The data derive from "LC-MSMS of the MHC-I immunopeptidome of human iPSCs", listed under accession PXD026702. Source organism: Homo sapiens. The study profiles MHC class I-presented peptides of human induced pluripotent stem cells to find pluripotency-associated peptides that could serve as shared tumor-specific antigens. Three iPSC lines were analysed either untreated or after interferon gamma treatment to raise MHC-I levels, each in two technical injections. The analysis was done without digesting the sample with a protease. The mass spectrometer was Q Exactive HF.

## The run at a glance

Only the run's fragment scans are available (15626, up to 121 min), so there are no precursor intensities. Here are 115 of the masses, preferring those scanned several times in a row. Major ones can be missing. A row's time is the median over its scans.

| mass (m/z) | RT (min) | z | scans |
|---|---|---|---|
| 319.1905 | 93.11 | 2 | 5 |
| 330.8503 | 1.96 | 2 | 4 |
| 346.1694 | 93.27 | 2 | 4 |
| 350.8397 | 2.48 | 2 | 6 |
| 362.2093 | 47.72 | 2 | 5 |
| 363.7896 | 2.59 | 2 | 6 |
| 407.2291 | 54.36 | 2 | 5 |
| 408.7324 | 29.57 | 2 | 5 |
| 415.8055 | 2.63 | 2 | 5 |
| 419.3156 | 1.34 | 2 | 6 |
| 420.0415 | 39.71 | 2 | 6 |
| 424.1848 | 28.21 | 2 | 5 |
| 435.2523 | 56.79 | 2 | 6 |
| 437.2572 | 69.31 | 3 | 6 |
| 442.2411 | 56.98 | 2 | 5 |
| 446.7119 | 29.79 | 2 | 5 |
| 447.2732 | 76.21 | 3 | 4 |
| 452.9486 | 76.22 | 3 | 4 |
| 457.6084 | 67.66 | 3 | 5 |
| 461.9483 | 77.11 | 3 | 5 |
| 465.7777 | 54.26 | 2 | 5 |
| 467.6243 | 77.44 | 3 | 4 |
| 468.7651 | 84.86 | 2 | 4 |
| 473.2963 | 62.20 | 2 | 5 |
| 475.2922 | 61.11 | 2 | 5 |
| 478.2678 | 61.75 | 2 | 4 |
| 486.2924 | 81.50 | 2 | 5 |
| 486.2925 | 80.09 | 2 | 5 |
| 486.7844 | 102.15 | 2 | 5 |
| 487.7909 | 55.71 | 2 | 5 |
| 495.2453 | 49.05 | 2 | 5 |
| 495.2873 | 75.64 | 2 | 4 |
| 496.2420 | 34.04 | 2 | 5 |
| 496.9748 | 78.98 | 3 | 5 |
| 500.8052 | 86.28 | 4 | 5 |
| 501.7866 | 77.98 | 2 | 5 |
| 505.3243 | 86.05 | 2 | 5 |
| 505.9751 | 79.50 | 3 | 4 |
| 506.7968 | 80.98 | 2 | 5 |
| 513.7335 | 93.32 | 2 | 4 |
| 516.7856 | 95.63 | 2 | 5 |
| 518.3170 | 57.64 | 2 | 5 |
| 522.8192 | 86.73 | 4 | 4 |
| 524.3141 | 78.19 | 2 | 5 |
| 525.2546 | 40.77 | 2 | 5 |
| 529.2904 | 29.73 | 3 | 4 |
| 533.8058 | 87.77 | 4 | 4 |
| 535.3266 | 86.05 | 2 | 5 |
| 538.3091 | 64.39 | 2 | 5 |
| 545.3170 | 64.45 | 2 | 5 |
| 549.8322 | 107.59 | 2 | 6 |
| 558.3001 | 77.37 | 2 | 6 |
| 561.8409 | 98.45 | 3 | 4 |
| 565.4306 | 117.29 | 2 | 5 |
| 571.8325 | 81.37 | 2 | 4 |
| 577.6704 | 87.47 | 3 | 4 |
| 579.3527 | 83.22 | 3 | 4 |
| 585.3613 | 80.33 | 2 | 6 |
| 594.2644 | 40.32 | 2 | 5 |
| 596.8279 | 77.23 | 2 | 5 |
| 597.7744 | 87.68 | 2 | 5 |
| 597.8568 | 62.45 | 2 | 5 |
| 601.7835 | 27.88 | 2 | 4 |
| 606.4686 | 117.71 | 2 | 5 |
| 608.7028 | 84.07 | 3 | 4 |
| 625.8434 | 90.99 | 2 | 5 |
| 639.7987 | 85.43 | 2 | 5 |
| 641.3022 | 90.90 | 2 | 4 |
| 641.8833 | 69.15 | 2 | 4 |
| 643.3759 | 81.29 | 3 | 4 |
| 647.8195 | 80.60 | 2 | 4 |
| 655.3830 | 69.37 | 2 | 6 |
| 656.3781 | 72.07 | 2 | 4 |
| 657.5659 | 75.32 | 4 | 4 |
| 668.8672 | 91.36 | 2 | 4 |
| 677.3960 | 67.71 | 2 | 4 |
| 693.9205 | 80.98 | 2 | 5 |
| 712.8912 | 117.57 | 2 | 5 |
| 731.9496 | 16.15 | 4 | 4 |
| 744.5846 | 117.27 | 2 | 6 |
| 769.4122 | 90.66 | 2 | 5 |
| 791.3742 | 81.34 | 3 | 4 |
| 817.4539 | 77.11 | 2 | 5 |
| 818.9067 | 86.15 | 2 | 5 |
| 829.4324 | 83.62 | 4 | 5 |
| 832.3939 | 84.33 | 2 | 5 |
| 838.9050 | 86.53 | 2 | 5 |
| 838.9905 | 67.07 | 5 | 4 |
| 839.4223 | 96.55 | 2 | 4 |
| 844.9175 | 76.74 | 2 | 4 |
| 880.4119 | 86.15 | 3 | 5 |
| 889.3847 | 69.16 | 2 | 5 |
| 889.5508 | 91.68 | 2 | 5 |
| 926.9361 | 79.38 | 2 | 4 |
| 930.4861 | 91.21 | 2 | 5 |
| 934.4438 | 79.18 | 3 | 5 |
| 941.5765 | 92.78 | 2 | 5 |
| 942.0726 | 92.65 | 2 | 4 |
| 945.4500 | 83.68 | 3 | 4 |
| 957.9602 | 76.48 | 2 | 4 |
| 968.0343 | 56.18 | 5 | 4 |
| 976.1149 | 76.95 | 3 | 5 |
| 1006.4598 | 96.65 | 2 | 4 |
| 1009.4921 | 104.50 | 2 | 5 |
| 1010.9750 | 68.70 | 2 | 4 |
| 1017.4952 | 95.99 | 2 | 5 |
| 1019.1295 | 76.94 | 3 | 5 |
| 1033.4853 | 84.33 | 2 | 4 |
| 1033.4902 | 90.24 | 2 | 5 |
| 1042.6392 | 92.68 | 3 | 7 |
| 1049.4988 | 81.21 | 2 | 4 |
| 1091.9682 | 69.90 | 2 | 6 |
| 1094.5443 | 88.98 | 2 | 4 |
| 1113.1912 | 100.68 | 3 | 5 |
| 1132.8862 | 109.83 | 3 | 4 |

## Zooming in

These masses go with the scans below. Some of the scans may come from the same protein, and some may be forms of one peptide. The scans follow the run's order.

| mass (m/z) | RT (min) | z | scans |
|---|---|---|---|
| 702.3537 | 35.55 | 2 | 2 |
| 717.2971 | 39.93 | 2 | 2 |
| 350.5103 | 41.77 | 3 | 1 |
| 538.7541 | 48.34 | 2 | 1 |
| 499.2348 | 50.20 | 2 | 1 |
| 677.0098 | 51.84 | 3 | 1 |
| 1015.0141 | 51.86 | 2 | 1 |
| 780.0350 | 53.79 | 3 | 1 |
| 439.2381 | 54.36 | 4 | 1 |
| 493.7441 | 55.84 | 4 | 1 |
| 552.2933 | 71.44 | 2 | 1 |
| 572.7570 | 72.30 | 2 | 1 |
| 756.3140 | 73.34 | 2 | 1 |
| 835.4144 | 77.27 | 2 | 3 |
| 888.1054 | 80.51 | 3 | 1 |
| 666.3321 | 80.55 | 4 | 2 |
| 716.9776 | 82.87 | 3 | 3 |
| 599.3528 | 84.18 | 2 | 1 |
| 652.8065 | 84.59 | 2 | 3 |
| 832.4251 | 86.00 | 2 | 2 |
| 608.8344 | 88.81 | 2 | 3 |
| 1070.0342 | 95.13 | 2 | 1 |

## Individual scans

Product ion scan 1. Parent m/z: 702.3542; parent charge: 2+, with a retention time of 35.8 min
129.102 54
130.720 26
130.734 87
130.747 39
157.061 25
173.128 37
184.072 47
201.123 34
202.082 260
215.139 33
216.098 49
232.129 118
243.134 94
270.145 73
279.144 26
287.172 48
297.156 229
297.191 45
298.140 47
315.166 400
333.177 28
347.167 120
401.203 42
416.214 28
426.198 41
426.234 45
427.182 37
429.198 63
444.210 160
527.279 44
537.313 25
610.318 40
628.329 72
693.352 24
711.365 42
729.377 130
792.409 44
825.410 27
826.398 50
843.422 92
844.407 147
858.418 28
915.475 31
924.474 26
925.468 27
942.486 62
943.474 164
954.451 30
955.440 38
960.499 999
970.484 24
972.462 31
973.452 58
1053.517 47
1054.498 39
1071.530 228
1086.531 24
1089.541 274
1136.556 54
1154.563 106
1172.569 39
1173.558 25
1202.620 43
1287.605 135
First choice: NSIEPAKETTTNV
Certainty: high, 99%
Could also be: none found
Annotation: 232.129 y2, 333.177 y3, 792.409 y7, 960.499 y9, 1089.541 y10, 1202.620 y11, 202.082 b2, 315.166 b3, 444.210 b4, 970.484 b9, 1071.530 b10, 1172.569 b11, 416.214 y4-H2O, 942.486 y9-H2O, 943.474 y9-NH3, 184.072 b2-H2O, 297.156 b3-H2O, 298.140 b3-NH3, 426.198 b4-H2O, 427.182 b4-NH3, 1053.517 b10-H2O, 1054.498 b10-NH3, 1154.563 b11-H2O, 287.172 a3, 693.352 prec-H2O^2+, 173.128 SI-CO internal, 201.123 SI internal, 215.139 IE-CO internal, 216.098 TN internal, 243.134 IE internal, 297.191 PAK internal, 426.234 EPAK internal, 527.279 PAKET internal, 628.329 PAKETT internal

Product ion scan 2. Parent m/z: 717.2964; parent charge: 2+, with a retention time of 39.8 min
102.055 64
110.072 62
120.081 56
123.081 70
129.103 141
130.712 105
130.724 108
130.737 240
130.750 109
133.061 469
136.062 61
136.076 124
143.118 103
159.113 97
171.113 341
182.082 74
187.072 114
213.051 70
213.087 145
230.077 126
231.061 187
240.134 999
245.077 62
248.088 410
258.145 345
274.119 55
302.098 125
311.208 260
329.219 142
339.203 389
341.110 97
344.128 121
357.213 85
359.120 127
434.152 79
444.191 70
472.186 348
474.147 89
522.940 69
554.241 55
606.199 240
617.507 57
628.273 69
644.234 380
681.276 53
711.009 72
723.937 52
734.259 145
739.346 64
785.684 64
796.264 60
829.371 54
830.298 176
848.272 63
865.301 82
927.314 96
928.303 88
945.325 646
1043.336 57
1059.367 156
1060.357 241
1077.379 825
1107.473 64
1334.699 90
First choice: VASVPDMQGDGEDN
Certainty: high, 99%
Could also be: none found
Annotation: 133.061 y1, 248.088 y2, 434.152 y4, 606.199 y6, 734.259 y7, 865.301 y8, 1077.379 y10, 171.113 b2, 258.145 b3, 357.213 b4, 230.077 y2-H2O, 231.061 y2-NH3, 359.120 y3-H2O, 848.272 y8-NH3, 1059.367 y10-H2O, 1060.357 y10-NH3, 240.134 b3-H2O, 339.203 b4-H2O, 143.118 a2, 329.219 a4, 187.072 GE internal, 213.087 PD internal, 245.077 ED internal, 302.098 DGE internal, 344.128 PDM internal, 472.186 PDMQ internal, 644.234 PDMQGD internal, 102.055 E immonium

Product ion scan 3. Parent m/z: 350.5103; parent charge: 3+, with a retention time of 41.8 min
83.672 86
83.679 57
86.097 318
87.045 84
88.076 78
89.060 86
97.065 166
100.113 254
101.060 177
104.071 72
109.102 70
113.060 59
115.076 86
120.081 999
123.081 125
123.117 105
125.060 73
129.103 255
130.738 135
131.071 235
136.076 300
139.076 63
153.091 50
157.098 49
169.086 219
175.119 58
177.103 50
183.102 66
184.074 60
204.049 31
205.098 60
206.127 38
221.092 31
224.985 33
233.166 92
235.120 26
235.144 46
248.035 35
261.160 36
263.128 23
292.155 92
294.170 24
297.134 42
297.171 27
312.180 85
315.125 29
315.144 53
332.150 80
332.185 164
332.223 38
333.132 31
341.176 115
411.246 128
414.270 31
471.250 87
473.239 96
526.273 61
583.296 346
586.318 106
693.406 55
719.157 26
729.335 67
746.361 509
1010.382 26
First choice: FGVYGDVHR
Certainty: high, 99%
Could also be: none found
Annotation: 175.119 y1, 312.180 y2, 411.246 y3, 206.127 y3^2+, 526.273 y4, 583.296 y5, 292.155 y5^2+, 746.361 y6, 205.098 b2, 294.170 y2-H2O, 729.335 y6-NH3, 177.103 a2, 120.081 F immonium, 136.076 Y immonium

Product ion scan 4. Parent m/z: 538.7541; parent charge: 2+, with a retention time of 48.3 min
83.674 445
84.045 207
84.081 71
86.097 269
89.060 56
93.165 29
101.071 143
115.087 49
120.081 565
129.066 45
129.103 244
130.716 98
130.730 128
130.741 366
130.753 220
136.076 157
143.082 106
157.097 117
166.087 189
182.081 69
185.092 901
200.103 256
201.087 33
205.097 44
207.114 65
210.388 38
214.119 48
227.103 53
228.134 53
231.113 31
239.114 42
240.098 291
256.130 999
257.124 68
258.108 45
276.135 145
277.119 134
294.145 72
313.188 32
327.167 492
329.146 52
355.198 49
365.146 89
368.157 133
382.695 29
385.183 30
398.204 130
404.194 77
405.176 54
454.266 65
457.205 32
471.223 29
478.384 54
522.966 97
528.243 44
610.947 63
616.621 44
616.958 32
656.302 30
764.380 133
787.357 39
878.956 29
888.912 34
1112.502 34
First choice: [+42.0106]-AAAAAEQQQF
Certainty: high, 99%
Could also be: none found
Annotation: 166.087 y1, 294.145 y2, 185.092 b2, 256.130 b3, 327.167 b4, 398.204 b5, 276.135 y2-H2O, 277.119 y2-NH3, 404.194 y3-H2O, 405.176 y3-NH3, 157.097 a2, 228.134 a3, 115.087 AA-CO internal, 143.082 AA internal, 201.087 AE internal, 214.119 AAA internal, 240.098 EQ-H2O internal, 257.124 QQ internal, 258.108 EQ internal, 329.146 AEQ internal, 385.183 QQQ internal, 457.205 AEQQ internal, 84.045 E-H2O immonium, 101.071 Q immonium, 120.081 F immonium

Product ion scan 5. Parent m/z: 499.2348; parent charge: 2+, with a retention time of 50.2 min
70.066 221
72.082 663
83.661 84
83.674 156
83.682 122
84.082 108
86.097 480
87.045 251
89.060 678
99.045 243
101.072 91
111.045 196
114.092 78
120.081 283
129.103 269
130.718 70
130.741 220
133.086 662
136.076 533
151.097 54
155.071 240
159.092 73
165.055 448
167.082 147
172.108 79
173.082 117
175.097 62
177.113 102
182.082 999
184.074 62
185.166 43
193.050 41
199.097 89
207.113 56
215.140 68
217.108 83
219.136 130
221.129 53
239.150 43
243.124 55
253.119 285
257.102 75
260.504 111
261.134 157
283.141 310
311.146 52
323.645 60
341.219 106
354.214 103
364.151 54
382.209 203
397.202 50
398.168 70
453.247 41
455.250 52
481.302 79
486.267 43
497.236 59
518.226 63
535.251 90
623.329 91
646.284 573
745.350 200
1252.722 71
First choice: FTDPGQVAY
Certainty: fairly high, 90%
Could also be: none found
Annotation: 182.082 y1, 253.119 y2, 364.151 b3, 518.226 b5, 646.284 b6, 745.350 b7, 221.129 a2, 283.141 PGQ internal, 382.209 PGQV internal, 398.168 DPGQ internal, 453.247 PGQVA internal, 70.066 P immonium, 72.082 V immonium, 101.072 Q immonium, 120.081 F immonium, 136.076 Y immonium

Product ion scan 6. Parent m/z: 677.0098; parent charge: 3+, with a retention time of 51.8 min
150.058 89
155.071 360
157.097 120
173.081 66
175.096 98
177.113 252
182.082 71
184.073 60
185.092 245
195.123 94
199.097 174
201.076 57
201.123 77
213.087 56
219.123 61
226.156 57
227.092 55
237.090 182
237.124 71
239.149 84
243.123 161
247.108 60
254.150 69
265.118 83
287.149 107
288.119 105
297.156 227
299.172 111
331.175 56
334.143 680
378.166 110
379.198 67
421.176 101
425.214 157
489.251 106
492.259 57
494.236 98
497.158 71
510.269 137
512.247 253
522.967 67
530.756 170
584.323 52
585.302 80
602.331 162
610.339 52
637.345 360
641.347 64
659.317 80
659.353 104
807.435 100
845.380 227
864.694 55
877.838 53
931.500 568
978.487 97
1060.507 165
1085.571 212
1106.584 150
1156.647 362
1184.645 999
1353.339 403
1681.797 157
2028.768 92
First choice: YTLPRQATPGVPAQQSPSM
Certainty: high, 99%
Could also be: none found
Annotation: 150.058 y1, 237.090 y2, 334.143 y3, 421.176 y4, 845.380 y8, 265.118 b2, 931.500 b8, 1085.571 b10, 1184.645 b11, 641.347 b12^2+, 247.108 b2-H2O, 237.124 a2, 1156.647 a11, 254.150 PGV internal, 297.156 PAQ internal, 425.214 PAQQ internal, 512.247 PAQQS internal

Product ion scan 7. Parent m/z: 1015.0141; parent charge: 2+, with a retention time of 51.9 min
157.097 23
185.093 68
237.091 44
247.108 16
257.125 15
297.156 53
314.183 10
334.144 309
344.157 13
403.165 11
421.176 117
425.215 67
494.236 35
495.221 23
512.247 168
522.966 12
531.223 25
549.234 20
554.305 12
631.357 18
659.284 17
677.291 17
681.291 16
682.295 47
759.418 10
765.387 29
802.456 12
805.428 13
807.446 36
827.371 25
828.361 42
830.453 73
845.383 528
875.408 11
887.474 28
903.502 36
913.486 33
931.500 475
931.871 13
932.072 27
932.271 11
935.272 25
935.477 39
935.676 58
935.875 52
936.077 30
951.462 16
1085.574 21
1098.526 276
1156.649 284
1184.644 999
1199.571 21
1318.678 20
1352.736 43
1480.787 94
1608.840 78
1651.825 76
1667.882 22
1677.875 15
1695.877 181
Same neutral mass as scan 6, in a different charge state and at about the same time. The peaks in common include scan 6's b8, b10, b11, y2, y3, y4 and y8.
First choice: YTLPRQATPGVPAQQSPSM
Certainty: high, 99%
Could also be: none found
Annotation: 237.091 y2, 334.144 y3, 421.176 y4, 549.234 y5, 677.291 y6, 845.383 y8, 1098.526 y11, 1199.571 y12, 1651.825 y16, 631.357 b5, 759.418 b6, 830.453 b7, 931.500 b8, 1085.574 b10, 1184.644 b11, 1352.736 b13, 1480.787 b14, 1608.840 b15, 1695.877 b16, 403.165 y4-H2O, 531.223 y5-H2O, 659.284 y6-H2O, 827.371 y8-H2O, 828.361 y8-NH3, 247.108 b2-H2O, 913.486 b8-H2O, 1677.875 b16-H2O, 802.456 a7, 903.502 a8, 1156.649 a11, 1667.882 a16, 157.097 GV internal, 185.093 SP internal, 257.125 QQ internal, 297.156 PAQ internal, 344.157 QQS internal, 425.215 PAQQ internal, 512.247 PAQQS internal, 554.305 PRQAT internal

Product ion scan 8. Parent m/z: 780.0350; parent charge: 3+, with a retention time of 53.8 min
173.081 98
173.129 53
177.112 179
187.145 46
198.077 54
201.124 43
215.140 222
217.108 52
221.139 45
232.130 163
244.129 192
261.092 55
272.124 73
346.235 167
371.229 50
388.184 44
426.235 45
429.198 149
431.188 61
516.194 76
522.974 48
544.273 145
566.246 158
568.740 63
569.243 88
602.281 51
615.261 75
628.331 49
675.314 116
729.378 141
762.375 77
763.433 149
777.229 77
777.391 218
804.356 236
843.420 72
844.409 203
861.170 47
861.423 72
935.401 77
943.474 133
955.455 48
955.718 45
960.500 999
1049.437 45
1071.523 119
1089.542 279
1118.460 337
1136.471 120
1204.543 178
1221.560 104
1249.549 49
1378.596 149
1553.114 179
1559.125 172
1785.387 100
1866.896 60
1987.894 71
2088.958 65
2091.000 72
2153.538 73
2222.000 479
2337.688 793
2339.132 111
Relative to scan 1, the neutral mass is about 934.39 Da heavier. The peaks in common include scan 1's y2, y9 and y10. Moved by the same mass: that scan's b2 to 1136.471 (b11 here), b3 to 1249.549 (b12 here), b4 to 1378.596 (b13 here).
First choice: SGKDGVMEMNSIEPAKETTTNV
Certainty: fairly high, 90%
Could also be: none found
Annotation: 232.130 y2, 960.500 y9, 1089.542 y10, 388.184 b4, 544.273 b6, 675.314 b7, 804.356 b8, 935.401 b9, 1049.437 b10, 1136.471 b11, 568.740 b11^2+, 1249.549 b12, 1378.596 b13, 943.474 y9-NH3, 1071.523 y10-H2O, 1118.460 b11-H2O, 1987.894 b19-H2O, 2088.958 b20-H2O, 1221.560 a12, 272.124 DGV internal, 426.235 EPAK internal, 628.331 PAKETT internal, 569.243 b11^2+ isotope

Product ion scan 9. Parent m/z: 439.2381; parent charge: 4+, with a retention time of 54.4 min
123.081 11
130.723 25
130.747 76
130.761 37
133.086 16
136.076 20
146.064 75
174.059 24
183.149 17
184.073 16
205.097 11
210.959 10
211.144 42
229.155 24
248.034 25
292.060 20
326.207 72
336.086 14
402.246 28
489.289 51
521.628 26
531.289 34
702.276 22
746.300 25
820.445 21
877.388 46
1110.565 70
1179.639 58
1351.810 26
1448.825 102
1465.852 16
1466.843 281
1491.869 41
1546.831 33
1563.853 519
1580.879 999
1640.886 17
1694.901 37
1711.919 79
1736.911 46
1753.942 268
First choice: [+42.0106]-MDMKRRIHLELRN
Certainty: fairly high, 90%
Could also be: none found
Annotation: 402.246 y3, 531.289 y4, 1465.852 y11, 489.289 y11^3+, 1580.879 y12, 174.059 b1, 1110.565 b8, 1448.825 y11-NH3, 1563.853 y12-NH3, 146.064 a1, 1753.942 prec

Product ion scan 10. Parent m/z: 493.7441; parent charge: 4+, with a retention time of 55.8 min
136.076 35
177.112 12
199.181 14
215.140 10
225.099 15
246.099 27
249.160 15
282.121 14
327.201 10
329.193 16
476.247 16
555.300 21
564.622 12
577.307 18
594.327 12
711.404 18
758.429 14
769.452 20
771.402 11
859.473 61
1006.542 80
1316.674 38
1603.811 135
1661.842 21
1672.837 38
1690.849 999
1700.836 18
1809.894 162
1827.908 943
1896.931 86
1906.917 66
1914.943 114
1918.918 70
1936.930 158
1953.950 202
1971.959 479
First choice: GSHSMRYFFTSVSRPGR
Certainty: high, 99%
Could also be: none found
Annotation: 329.193 y3, 758.429 y7, 859.473 y8, 1006.542 y9, 577.307 y10^2+, 1316.674 y11, 1603.811 y13, 1690.849 y14, 1827.908 y15, 1914.943 y16, 282.121 b3, 555.300 y5-NH3, 1672.837 y14-H2O, 1809.894 y15-H2O, 1896.931 y16-H2O, 1971.959 prec, 225.099 SH internal, 136.076 Y immonium

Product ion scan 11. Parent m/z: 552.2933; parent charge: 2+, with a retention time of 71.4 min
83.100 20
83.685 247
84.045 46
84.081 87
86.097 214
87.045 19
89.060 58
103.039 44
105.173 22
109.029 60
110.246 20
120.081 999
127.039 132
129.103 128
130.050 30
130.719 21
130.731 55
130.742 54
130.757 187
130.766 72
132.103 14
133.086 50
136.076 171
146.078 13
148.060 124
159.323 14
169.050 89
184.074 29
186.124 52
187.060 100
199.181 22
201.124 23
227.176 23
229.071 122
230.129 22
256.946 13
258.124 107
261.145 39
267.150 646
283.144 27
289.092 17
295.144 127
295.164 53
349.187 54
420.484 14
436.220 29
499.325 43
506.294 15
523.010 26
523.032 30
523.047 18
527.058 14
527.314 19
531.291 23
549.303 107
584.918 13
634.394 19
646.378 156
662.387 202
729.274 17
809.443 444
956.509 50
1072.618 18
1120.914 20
First choice: FFYGKSLLE
Certainty: fairly high, 95%
Could also be: none found
Annotation: 148.060 y1, 261.145 y2, 646.378 y6, 809.443 y7, 295.144 b2, 130.050 y1-H2O, 267.150 a2, 186.124 GK internal, 199.181 LL-CO internal, 201.124 SL internal, 227.176 LL internal, 349.187 YGK internal, 436.220 YGKS internal, 84.045 E-H2O immonium, 84.081 K-NH3 immonium, 86.097 L/I immonium, 120.081 F immonium, 136.076 Y immonium

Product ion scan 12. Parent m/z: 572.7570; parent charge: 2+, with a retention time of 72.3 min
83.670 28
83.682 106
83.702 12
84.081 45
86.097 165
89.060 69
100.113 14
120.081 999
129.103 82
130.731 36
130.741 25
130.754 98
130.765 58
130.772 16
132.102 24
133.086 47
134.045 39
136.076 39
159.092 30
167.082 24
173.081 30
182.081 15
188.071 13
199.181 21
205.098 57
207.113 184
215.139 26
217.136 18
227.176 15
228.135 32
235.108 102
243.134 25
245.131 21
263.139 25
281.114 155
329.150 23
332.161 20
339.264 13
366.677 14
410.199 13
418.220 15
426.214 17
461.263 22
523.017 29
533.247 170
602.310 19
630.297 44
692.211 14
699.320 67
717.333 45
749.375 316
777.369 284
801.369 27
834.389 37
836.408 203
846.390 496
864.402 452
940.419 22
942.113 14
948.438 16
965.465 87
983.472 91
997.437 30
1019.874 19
First choice: FGGRDPFSFD
Certainty: high, 99%
Could also be: none found
Annotation: 134.045 y1, 281.114 y2, 940.419 y8, 997.437 y9, 205.098 b2, 418.220 b4, 533.247 b5, 630.297 b6, 777.369 b7, 864.402 b8, 846.390 b8-H2O, 602.310 a6, 749.375 a7, 836.408 a8, 207.113 FS-CO internal, 235.108 FS internal, 332.161 PFS internal, 120.081 F immonium

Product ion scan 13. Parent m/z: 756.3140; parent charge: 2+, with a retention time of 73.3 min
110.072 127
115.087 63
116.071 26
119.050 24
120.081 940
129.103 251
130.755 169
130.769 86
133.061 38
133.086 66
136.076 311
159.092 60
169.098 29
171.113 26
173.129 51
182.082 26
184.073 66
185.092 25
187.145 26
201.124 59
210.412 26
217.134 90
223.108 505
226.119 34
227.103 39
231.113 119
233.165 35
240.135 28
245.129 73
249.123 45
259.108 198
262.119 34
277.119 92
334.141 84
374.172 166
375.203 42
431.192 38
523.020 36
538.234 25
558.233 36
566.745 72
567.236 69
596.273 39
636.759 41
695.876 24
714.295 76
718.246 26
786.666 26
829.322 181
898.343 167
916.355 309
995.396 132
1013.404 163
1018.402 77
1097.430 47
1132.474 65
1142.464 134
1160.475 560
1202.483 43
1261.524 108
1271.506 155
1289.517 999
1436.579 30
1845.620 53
First choice: GGGGGGSHFDSPFEFG
Certainty: high, 99%
Could also be: none found
Annotation: 223.108 y2, 596.273 y5, 714.295 b9, 829.322 b10, 916.355 b11, 1013.404 b12, 1160.475 b13, 1289.517 b14, 1436.579 b15, 334.141 y3-H2O, 898.343 b11-H2O, 995.396 b12-H2O, 1142.464 b13-H2O, 1271.506 b14-H2O, 1132.474 a13, 1261.524 a14, 185.092 SP internal, 217.134 PF-CO internal, 245.129 PF internal, 249.123 FE-CO internal, 259.108 FE-H2O internal, 277.119 FE internal, 374.172 PFE internal, 110.072 H immonium, 120.081 F immonium

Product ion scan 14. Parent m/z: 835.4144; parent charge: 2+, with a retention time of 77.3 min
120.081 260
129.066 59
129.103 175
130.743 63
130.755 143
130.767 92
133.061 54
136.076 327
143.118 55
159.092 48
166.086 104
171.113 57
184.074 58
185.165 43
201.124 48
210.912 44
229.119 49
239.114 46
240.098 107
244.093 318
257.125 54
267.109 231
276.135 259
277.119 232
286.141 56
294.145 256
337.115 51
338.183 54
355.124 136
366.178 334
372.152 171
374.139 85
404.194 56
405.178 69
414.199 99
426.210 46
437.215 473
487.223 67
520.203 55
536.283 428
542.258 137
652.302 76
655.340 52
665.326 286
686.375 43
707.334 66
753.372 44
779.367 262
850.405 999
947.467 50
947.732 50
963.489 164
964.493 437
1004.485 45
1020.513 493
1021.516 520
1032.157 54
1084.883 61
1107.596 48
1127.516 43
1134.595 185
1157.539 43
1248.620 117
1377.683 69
First choice: [+42.0106]-SHVAVENALGLDQQF
Certainty: high, 99%
Could also be: none found
Annotation: 166.086 y1, 294.145 y2, 707.334 y6, 267.109 b2, 366.178 b3, 437.215 b4, 536.283 b5, 665.326 b6, 779.367 b7, 850.405 b8, 963.489 b9, 1020.513 b10, 1248.620 b12, 276.135 y2-H2O, 277.119 y2-NH3, 404.194 y3-H2O, 405.178 y3-NH3, 520.203 y4-NH3, 239.114 a2, 338.183 a3, 143.118 VA-CO internal, 171.113 VA internal, 201.124 VE-CO internal, 229.119 VE internal, 244.093 EN internal, 257.125 QQ internal, 286.141 GLD internal, 372.152 DQQ internal, 414.199 AVEN internal, 120.081 F immonium, 1021.516 b10 isotope

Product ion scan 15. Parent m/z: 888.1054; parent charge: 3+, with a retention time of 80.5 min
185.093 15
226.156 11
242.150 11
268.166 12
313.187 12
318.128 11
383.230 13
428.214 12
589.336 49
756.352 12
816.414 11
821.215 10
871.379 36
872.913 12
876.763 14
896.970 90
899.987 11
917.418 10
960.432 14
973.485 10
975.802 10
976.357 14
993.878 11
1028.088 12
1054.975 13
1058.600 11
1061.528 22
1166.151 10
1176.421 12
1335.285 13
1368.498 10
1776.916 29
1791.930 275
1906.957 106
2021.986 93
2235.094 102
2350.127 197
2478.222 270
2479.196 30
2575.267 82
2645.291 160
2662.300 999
First choice: SPKDNVDDPTGNFRSGPLTGWRVF
Certainty: fairly high, 90%
Could also be: none found
Annotation: 1791.930 y16, 1906.957 y17, 2021.986 y18, 2235.094 y20, 2350.127 y21, 2478.222 y22, 2575.267 y23, 185.093 b2, 313.187 b3, 428.214 b4, 756.352 b7, 871.379 b8, 2479.196 b23-H2O, 2662.300 prec, 226.156 PK internal, 268.166 GPL internal

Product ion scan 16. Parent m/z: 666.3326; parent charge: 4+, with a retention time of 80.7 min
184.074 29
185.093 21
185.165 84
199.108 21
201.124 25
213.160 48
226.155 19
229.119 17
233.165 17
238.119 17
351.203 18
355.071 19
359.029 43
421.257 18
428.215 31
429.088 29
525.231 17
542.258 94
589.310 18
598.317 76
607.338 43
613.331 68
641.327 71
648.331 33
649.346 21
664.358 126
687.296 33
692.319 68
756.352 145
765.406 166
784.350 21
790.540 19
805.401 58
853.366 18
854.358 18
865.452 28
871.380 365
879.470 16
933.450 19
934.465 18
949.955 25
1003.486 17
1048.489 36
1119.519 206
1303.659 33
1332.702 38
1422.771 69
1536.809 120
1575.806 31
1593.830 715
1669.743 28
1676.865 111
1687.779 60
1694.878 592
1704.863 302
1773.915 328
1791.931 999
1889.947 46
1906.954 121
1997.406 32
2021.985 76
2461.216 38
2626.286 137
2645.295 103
Same neutral mass as scan 15, at another charge and at about the same time. The peaks in common include scan 15's b2, b4, b7, b8, y16, y17 and y18.
First choice: SPKDNVDDPTGNFRSGPLTGWRVF
Certainty: high, 99%
Could also be: none found
Annotation: 421.257 y3, 607.338 y4, 664.358 y5, 765.406 y6, 1422.771 y12, 1536.809 y13, 1593.830 y14, 1694.878 y15, 1791.931 y16, 1906.954 y17, 2021.985 y18, 185.093 b2, 428.215 b4, 542.258 b5, 641.327 b6, 756.352 b7, 871.380 b8, 1687.779 b16, 1676.865 y15-H2O, 1773.915 y16-H2O, 1889.947 y17-NH3, 525.231 b5-NH3, 853.366 b8-H2O, 854.358 b8-NH3, 613.331 a6, 199.108 PT internal, 226.155 PK internal

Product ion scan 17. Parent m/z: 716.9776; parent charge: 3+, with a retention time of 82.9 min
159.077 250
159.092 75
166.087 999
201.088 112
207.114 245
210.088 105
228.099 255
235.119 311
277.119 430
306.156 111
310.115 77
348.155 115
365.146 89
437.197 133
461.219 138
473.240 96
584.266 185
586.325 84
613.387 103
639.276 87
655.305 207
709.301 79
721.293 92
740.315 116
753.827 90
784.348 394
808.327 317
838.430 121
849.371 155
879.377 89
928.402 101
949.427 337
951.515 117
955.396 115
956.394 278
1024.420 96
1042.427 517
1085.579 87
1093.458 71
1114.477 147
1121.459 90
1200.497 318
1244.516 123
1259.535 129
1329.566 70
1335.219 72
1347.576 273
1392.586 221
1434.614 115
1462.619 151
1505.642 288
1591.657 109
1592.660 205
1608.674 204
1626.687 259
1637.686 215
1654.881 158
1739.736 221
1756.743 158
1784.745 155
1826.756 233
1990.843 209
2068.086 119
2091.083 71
First choice: GTSFSYTFHGDPHAMFAEF
Certainty: fairly high, 90%
Could also be: none found
Annotation: 166.087 y1, 949.427 y8, 1121.459 y10, 753.827 y13^2+, 1756.743 y15, 1990.843 y17, 159.077 b2, 1200.497 b11, 1434.614 b13, 1505.642 b14, 277.119 y2-H2O, 348.155 y3-H2O, 228.099 b3-H2O, 306.156 PHA internal, 310.115 HGD internal, 437.197 PHAM internal, 584.266 PHAMF internal, 655.305 PHAMFA internal

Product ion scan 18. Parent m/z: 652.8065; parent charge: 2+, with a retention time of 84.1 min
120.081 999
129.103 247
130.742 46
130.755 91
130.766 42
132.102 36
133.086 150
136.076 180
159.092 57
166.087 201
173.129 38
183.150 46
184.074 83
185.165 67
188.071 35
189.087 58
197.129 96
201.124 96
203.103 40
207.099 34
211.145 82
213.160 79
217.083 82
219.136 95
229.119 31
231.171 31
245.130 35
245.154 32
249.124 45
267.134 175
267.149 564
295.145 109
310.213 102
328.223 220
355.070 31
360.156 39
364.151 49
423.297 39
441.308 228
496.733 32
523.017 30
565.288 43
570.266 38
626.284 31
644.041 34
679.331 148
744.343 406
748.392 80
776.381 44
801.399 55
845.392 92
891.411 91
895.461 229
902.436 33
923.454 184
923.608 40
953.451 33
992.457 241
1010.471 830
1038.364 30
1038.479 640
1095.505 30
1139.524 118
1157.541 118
First choice: FFGGRNPFDTF
Certainty: high, 99%
Could also be: none found
Annotation: 166.087 y1, 267.134 y2, 626.284 y5, 953.451 y8, 1010.471 y9, 1157.541 y10, 295.145 b2, 565.288 b5, 679.331 b6, 776.381 b7, 923.454 b8, 1038.479 b9, 1139.524 b10, 570.266 b10^2+, 249.124 y2-H2O, 364.151 y3-H2O, 992.457 y9-H2O, 496.733 y9-H2O^2+, 267.149 a2, 748.392 a7, 895.461 a8, 189.087 DT-CO internal, 217.083 DT internal, 245.130 PF internal, 360.156 PFD internal, 120.081 F immonium

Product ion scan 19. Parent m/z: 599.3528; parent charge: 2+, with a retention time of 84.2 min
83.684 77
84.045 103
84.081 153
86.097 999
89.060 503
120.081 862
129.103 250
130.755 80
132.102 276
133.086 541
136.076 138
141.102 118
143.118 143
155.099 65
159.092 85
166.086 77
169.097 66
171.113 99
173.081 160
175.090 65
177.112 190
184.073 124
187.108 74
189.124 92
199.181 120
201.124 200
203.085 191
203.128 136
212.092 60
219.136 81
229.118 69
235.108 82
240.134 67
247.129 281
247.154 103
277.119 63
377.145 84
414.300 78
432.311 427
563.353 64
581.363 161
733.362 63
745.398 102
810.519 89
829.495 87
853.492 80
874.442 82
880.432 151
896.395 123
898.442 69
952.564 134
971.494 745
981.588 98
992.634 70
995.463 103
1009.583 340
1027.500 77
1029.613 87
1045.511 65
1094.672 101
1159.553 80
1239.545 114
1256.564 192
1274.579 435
First choice: APSLWKGLVGIG
Certainty: fairly high, 90%
Could also be: none found
Annotation: 189.124 y2, 829.495 y8, 1029.613 y10, 169.097 b2, 853.492 b8, 952.564 b9, 1009.583 b10, 171.113 y2-H2O, 141.102 a2, 981.588 a10, 84.081 K-NH3 immonium, 86.097 L/I immonium, 159.092 W immonium
Apparently also in the isolation window: EKAVHADFFNDFEDL, charge 3, m/z 599.61; its peaks: 132.102 y1, 247.129 y2, 898.442 b8, 1045.511 b9, 1159.553 b10, 1274.579 b11

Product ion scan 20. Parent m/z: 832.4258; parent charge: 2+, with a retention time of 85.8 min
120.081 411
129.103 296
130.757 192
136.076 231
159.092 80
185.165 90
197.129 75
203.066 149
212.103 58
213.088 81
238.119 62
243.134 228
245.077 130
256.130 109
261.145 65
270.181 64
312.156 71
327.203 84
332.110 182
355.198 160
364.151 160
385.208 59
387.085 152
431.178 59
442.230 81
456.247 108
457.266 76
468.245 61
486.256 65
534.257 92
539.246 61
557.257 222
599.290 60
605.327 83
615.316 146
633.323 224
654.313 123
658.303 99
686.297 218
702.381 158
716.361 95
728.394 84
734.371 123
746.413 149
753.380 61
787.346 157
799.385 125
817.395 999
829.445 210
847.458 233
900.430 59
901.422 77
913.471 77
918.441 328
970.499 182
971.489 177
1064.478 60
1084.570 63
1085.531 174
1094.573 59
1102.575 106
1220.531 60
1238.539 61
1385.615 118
First choice: FTDLGVLTPSAVSDEL
Certainty: fairly high, 90%
Could also be: none found
Annotation: 261.145 y2, 817.395 y8, 918.441 y9, 364.151 b3, 534.257 b5, 633.323 b6, 746.413 b7, 847.458 b8, 1102.575 b11, 243.134 y2-H2O, 799.385 y8-H2O, 900.430 y9-H2O, 615.316 b6-H2O, 728.394 b7-H2O, 829.445 b8-H2O, 1084.570 b11-H2O, 605.327 a6, 203.066 SD internal, 238.119 PSA-H2O internal, 245.077 DE internal, 256.130 PSA internal, 270.181 LGV internal, 332.110 SDE internal, 355.198 PSAV internal, 385.208 DLGV internal, 431.178 VSDE internal, 442.230 PSAVS internal, 557.257 PSAVSD internal, 120.081 F immonium

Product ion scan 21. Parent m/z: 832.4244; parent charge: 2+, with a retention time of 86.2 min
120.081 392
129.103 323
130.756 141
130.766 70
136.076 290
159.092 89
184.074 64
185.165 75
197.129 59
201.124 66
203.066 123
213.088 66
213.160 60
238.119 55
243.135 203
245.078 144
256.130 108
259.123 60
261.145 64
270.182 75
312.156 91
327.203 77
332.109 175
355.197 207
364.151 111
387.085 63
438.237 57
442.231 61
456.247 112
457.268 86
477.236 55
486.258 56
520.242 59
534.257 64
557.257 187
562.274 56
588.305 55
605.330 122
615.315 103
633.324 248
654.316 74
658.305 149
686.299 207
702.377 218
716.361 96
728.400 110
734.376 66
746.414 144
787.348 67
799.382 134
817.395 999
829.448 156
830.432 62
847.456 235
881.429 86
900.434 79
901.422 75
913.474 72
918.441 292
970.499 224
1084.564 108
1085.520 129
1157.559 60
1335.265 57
Same precursor as scan 20 and at about the same time. The peaks in common include scan 20's b3, b5, b6, b7, b8, y2, y8 and y9.
First choice: FTDLGVLTPSAVSDEL
Certainty: high, 99%
Could also be: none found
Annotation: 261.145 y2, 562.274 y5, 817.395 y8, 918.441 y9, 364.151 b3, 477.236 b4, 534.257 b5, 633.324 b6, 746.414 b7, 847.456 b8, 243.135 y2-H2O, 799.382 y8-H2O, 900.434 y9-H2O, 615.315 b6-H2O, 728.400 b7-H2O, 829.448 b8-H2O, 1084.564 b11-H2O, 605.330 a6, 185.165 VL-CO internal, 203.066 SD internal, 213.160 VL internal, 238.119 PSA-H2O internal, 245.078 DE internal, 256.130 PSA internal, 270.182 LGV internal, 332.109 SDE internal, 355.197 PSAV internal, 442.231 PSAVS internal, 557.257 PSAVSD internal, 120.081 F immonium

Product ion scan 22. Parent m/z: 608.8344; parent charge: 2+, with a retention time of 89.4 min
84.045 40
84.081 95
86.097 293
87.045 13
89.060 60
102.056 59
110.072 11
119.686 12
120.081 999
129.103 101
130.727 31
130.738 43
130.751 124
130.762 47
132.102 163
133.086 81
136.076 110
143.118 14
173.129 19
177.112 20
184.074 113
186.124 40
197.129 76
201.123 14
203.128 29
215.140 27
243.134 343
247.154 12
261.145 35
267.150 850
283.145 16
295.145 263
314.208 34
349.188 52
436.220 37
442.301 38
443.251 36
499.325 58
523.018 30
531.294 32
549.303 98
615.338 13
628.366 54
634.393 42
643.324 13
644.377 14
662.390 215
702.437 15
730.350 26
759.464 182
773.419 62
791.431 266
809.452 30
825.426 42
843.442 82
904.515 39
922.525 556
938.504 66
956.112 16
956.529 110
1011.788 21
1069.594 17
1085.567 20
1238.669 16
Compared with scan 11, the neutral mass is about 113.08 Da heavier. Shared peaks include scan 11's b2. Shifted by that mass: that scan's y1 to 261.145 (y2 here), y6 to 759.464 (y7 here), y7 to 922.525 (y8 here).
First choice: FFYGKSLLEL
Certainty: high, 99%
Could also be: none found
Annotation: 132.102 y1, 261.145 y2, 702.437 y6, 759.464 y7, 922.525 y8, 1069.594 y9, 295.145 b2, 643.324 b5, 730.350 b6, 843.442 b7, 956.529 b8, 1085.567 b9, 243.134 y2-H2O, 904.515 y8-H2O, 825.426 b7-H2O, 267.150 a2, 173.129 SL-CO internal, 186.124 GK internal, 201.123 SL internal, 314.208 SLL internal, 349.188 YGK internal, 436.220 YGKS internal, 442.301 KSLL internal, 443.251 SLLE internal, 84.045 E-H2O immonium, 84.081 K-NH3 immonium, 86.097 L/I immonium, 102.056 E immonium, 120.081 F immonium, 136.076 Y immonium

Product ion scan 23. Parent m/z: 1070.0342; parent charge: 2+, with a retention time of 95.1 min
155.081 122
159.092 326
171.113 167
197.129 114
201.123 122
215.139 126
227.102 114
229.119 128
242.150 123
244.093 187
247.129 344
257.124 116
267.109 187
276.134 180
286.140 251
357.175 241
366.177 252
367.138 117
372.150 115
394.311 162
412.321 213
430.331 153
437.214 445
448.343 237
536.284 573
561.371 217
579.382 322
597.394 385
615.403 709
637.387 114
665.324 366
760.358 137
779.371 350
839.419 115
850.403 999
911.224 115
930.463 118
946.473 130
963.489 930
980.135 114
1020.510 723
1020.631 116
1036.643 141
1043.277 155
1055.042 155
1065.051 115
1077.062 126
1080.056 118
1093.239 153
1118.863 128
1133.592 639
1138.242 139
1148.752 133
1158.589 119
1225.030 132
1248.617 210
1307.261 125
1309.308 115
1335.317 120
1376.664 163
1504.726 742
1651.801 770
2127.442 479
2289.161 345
Against scan 14, the neutral mass is about 469.24 Da heavier. The peaks in common include that scan's b4, b5, b6, b7, b8, b9, b10 and b12.
First choice: [+42.0106]-SHVAVENALGLDQQFAGLDL
Certainty: fairly high, 90%
Could also be: none found
Annotation: 247.129 y2, 267.109 b2, 366.177 b3, 437.214 b4, 536.284 b5, 665.324 b6, 779.371 b7, 850.403 b8, 963.489 b9, 1020.510 b10, 1133.592 b11, 1248.617 b12, 1504.726 b14, 1651.801 b15, 229.119 y2-H2O, 1158.589 y11-H2O, 171.113 VA internal, 242.150 ALG internal, 244.093 EN internal, 257.124 QQ internal, 276.134 QF internal, 286.140 GLD internal, 357.175 LDQ internal, 372.150 DQQ internal

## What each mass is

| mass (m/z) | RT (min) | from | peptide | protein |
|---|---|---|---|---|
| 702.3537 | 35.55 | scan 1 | NSIEPAKETTTNV | SLC2A3 (or a close relative) |
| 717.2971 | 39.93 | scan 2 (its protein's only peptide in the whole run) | VASVPDMQGDGEDN | DRAP1 (rests on one peptide) |
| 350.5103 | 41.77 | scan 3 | FGVYGDVHR | PTBP3 |
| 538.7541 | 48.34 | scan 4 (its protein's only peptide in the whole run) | [+42.0106]-AAAAAEQQQF | IPO5 (rests on one peptide) |
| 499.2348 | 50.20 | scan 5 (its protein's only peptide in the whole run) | FTDPGQVAY | PRDM10 (rests on one peptide) |
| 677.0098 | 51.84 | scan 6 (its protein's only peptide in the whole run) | YTLPRQATPGVPAQQSPSM | KDM1A (rests on one peptide) |
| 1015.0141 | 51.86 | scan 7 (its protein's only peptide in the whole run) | YTLPRQATPGVPAQQSPSM | KDM1A (rests on one peptide) |
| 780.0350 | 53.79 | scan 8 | SGKDGVMEMNSIEPAKETTTNV | SLC2A3 |
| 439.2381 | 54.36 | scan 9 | [+42.0106]-MDMKRRIHLELRN | ANP32B |
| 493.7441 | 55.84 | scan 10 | GSHSMRYFFTSVSRPGR | HLA-A |
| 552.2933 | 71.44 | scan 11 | FFYGKSLLE | NASP |
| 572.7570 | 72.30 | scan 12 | FGGRDPFSFD | DNAJB6 |
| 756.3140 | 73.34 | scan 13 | GGGGGGSHFDSPFEFG | DNAJB6 |
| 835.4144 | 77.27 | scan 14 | [+42.0106]-SHVAVENALGLDQQF | DDX3X |
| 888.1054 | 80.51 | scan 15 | SPKDNVDDPTGNFRSGPLTGWRVF | LMAN2 |
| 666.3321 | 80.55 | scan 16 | SPKDNVDDPTGNFRSGPLTGWRVF | LMAN2 |
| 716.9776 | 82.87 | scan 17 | GTSFSYTFHGDPHAMFAEF | DNAJB1 |
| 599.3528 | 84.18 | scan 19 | APSLWKGLVGIG | MMGT1 |
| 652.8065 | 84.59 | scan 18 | FFGGRNPFDTF | DNAJB1 |
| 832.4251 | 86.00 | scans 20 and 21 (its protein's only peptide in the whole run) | FTDLGVLTPSAVSDEL | EIF2B1 (rests on one peptide) |
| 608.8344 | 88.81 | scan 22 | FFYGKSLLEL | NASP |
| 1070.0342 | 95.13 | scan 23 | [+42.0106]-SHVAVENALGLDQQFAGLDL | DDX3X |

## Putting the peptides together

- Scans 1 and 8: 2 peptides of Solute carrier family 2, facilitated glucose transporter member 3 (SLC2A3, P11169). These scans cover residues 475-496 of its 496 residues. 1 of the peptides could also come from a close relative.
- Scans 11 and 22: 2 peptides of Nuclear autoantigenic sperm protein (NASP, P49321). These scans cover residues 89-98 of its 788 residues.
- Scans 12 and 13: 2 peptides of DnaJ homolog subfamily B member 6 (DNAJB6, O75190). These scans cover residues 75-90 and 104-113 of its 326 residues.
- Scans 14 and 23: 2 peptides of ATP-dependent RNA helicase DDX3X (DDX3X, O00571). These scans cover residues 2-21 of its 662 residues.
- Scans 17 and 18: 2 peptides of DnaJ homolog subfamily B member 1 (DNAJB1, P25685). These scans cover residues 87-115 of its 340 residues.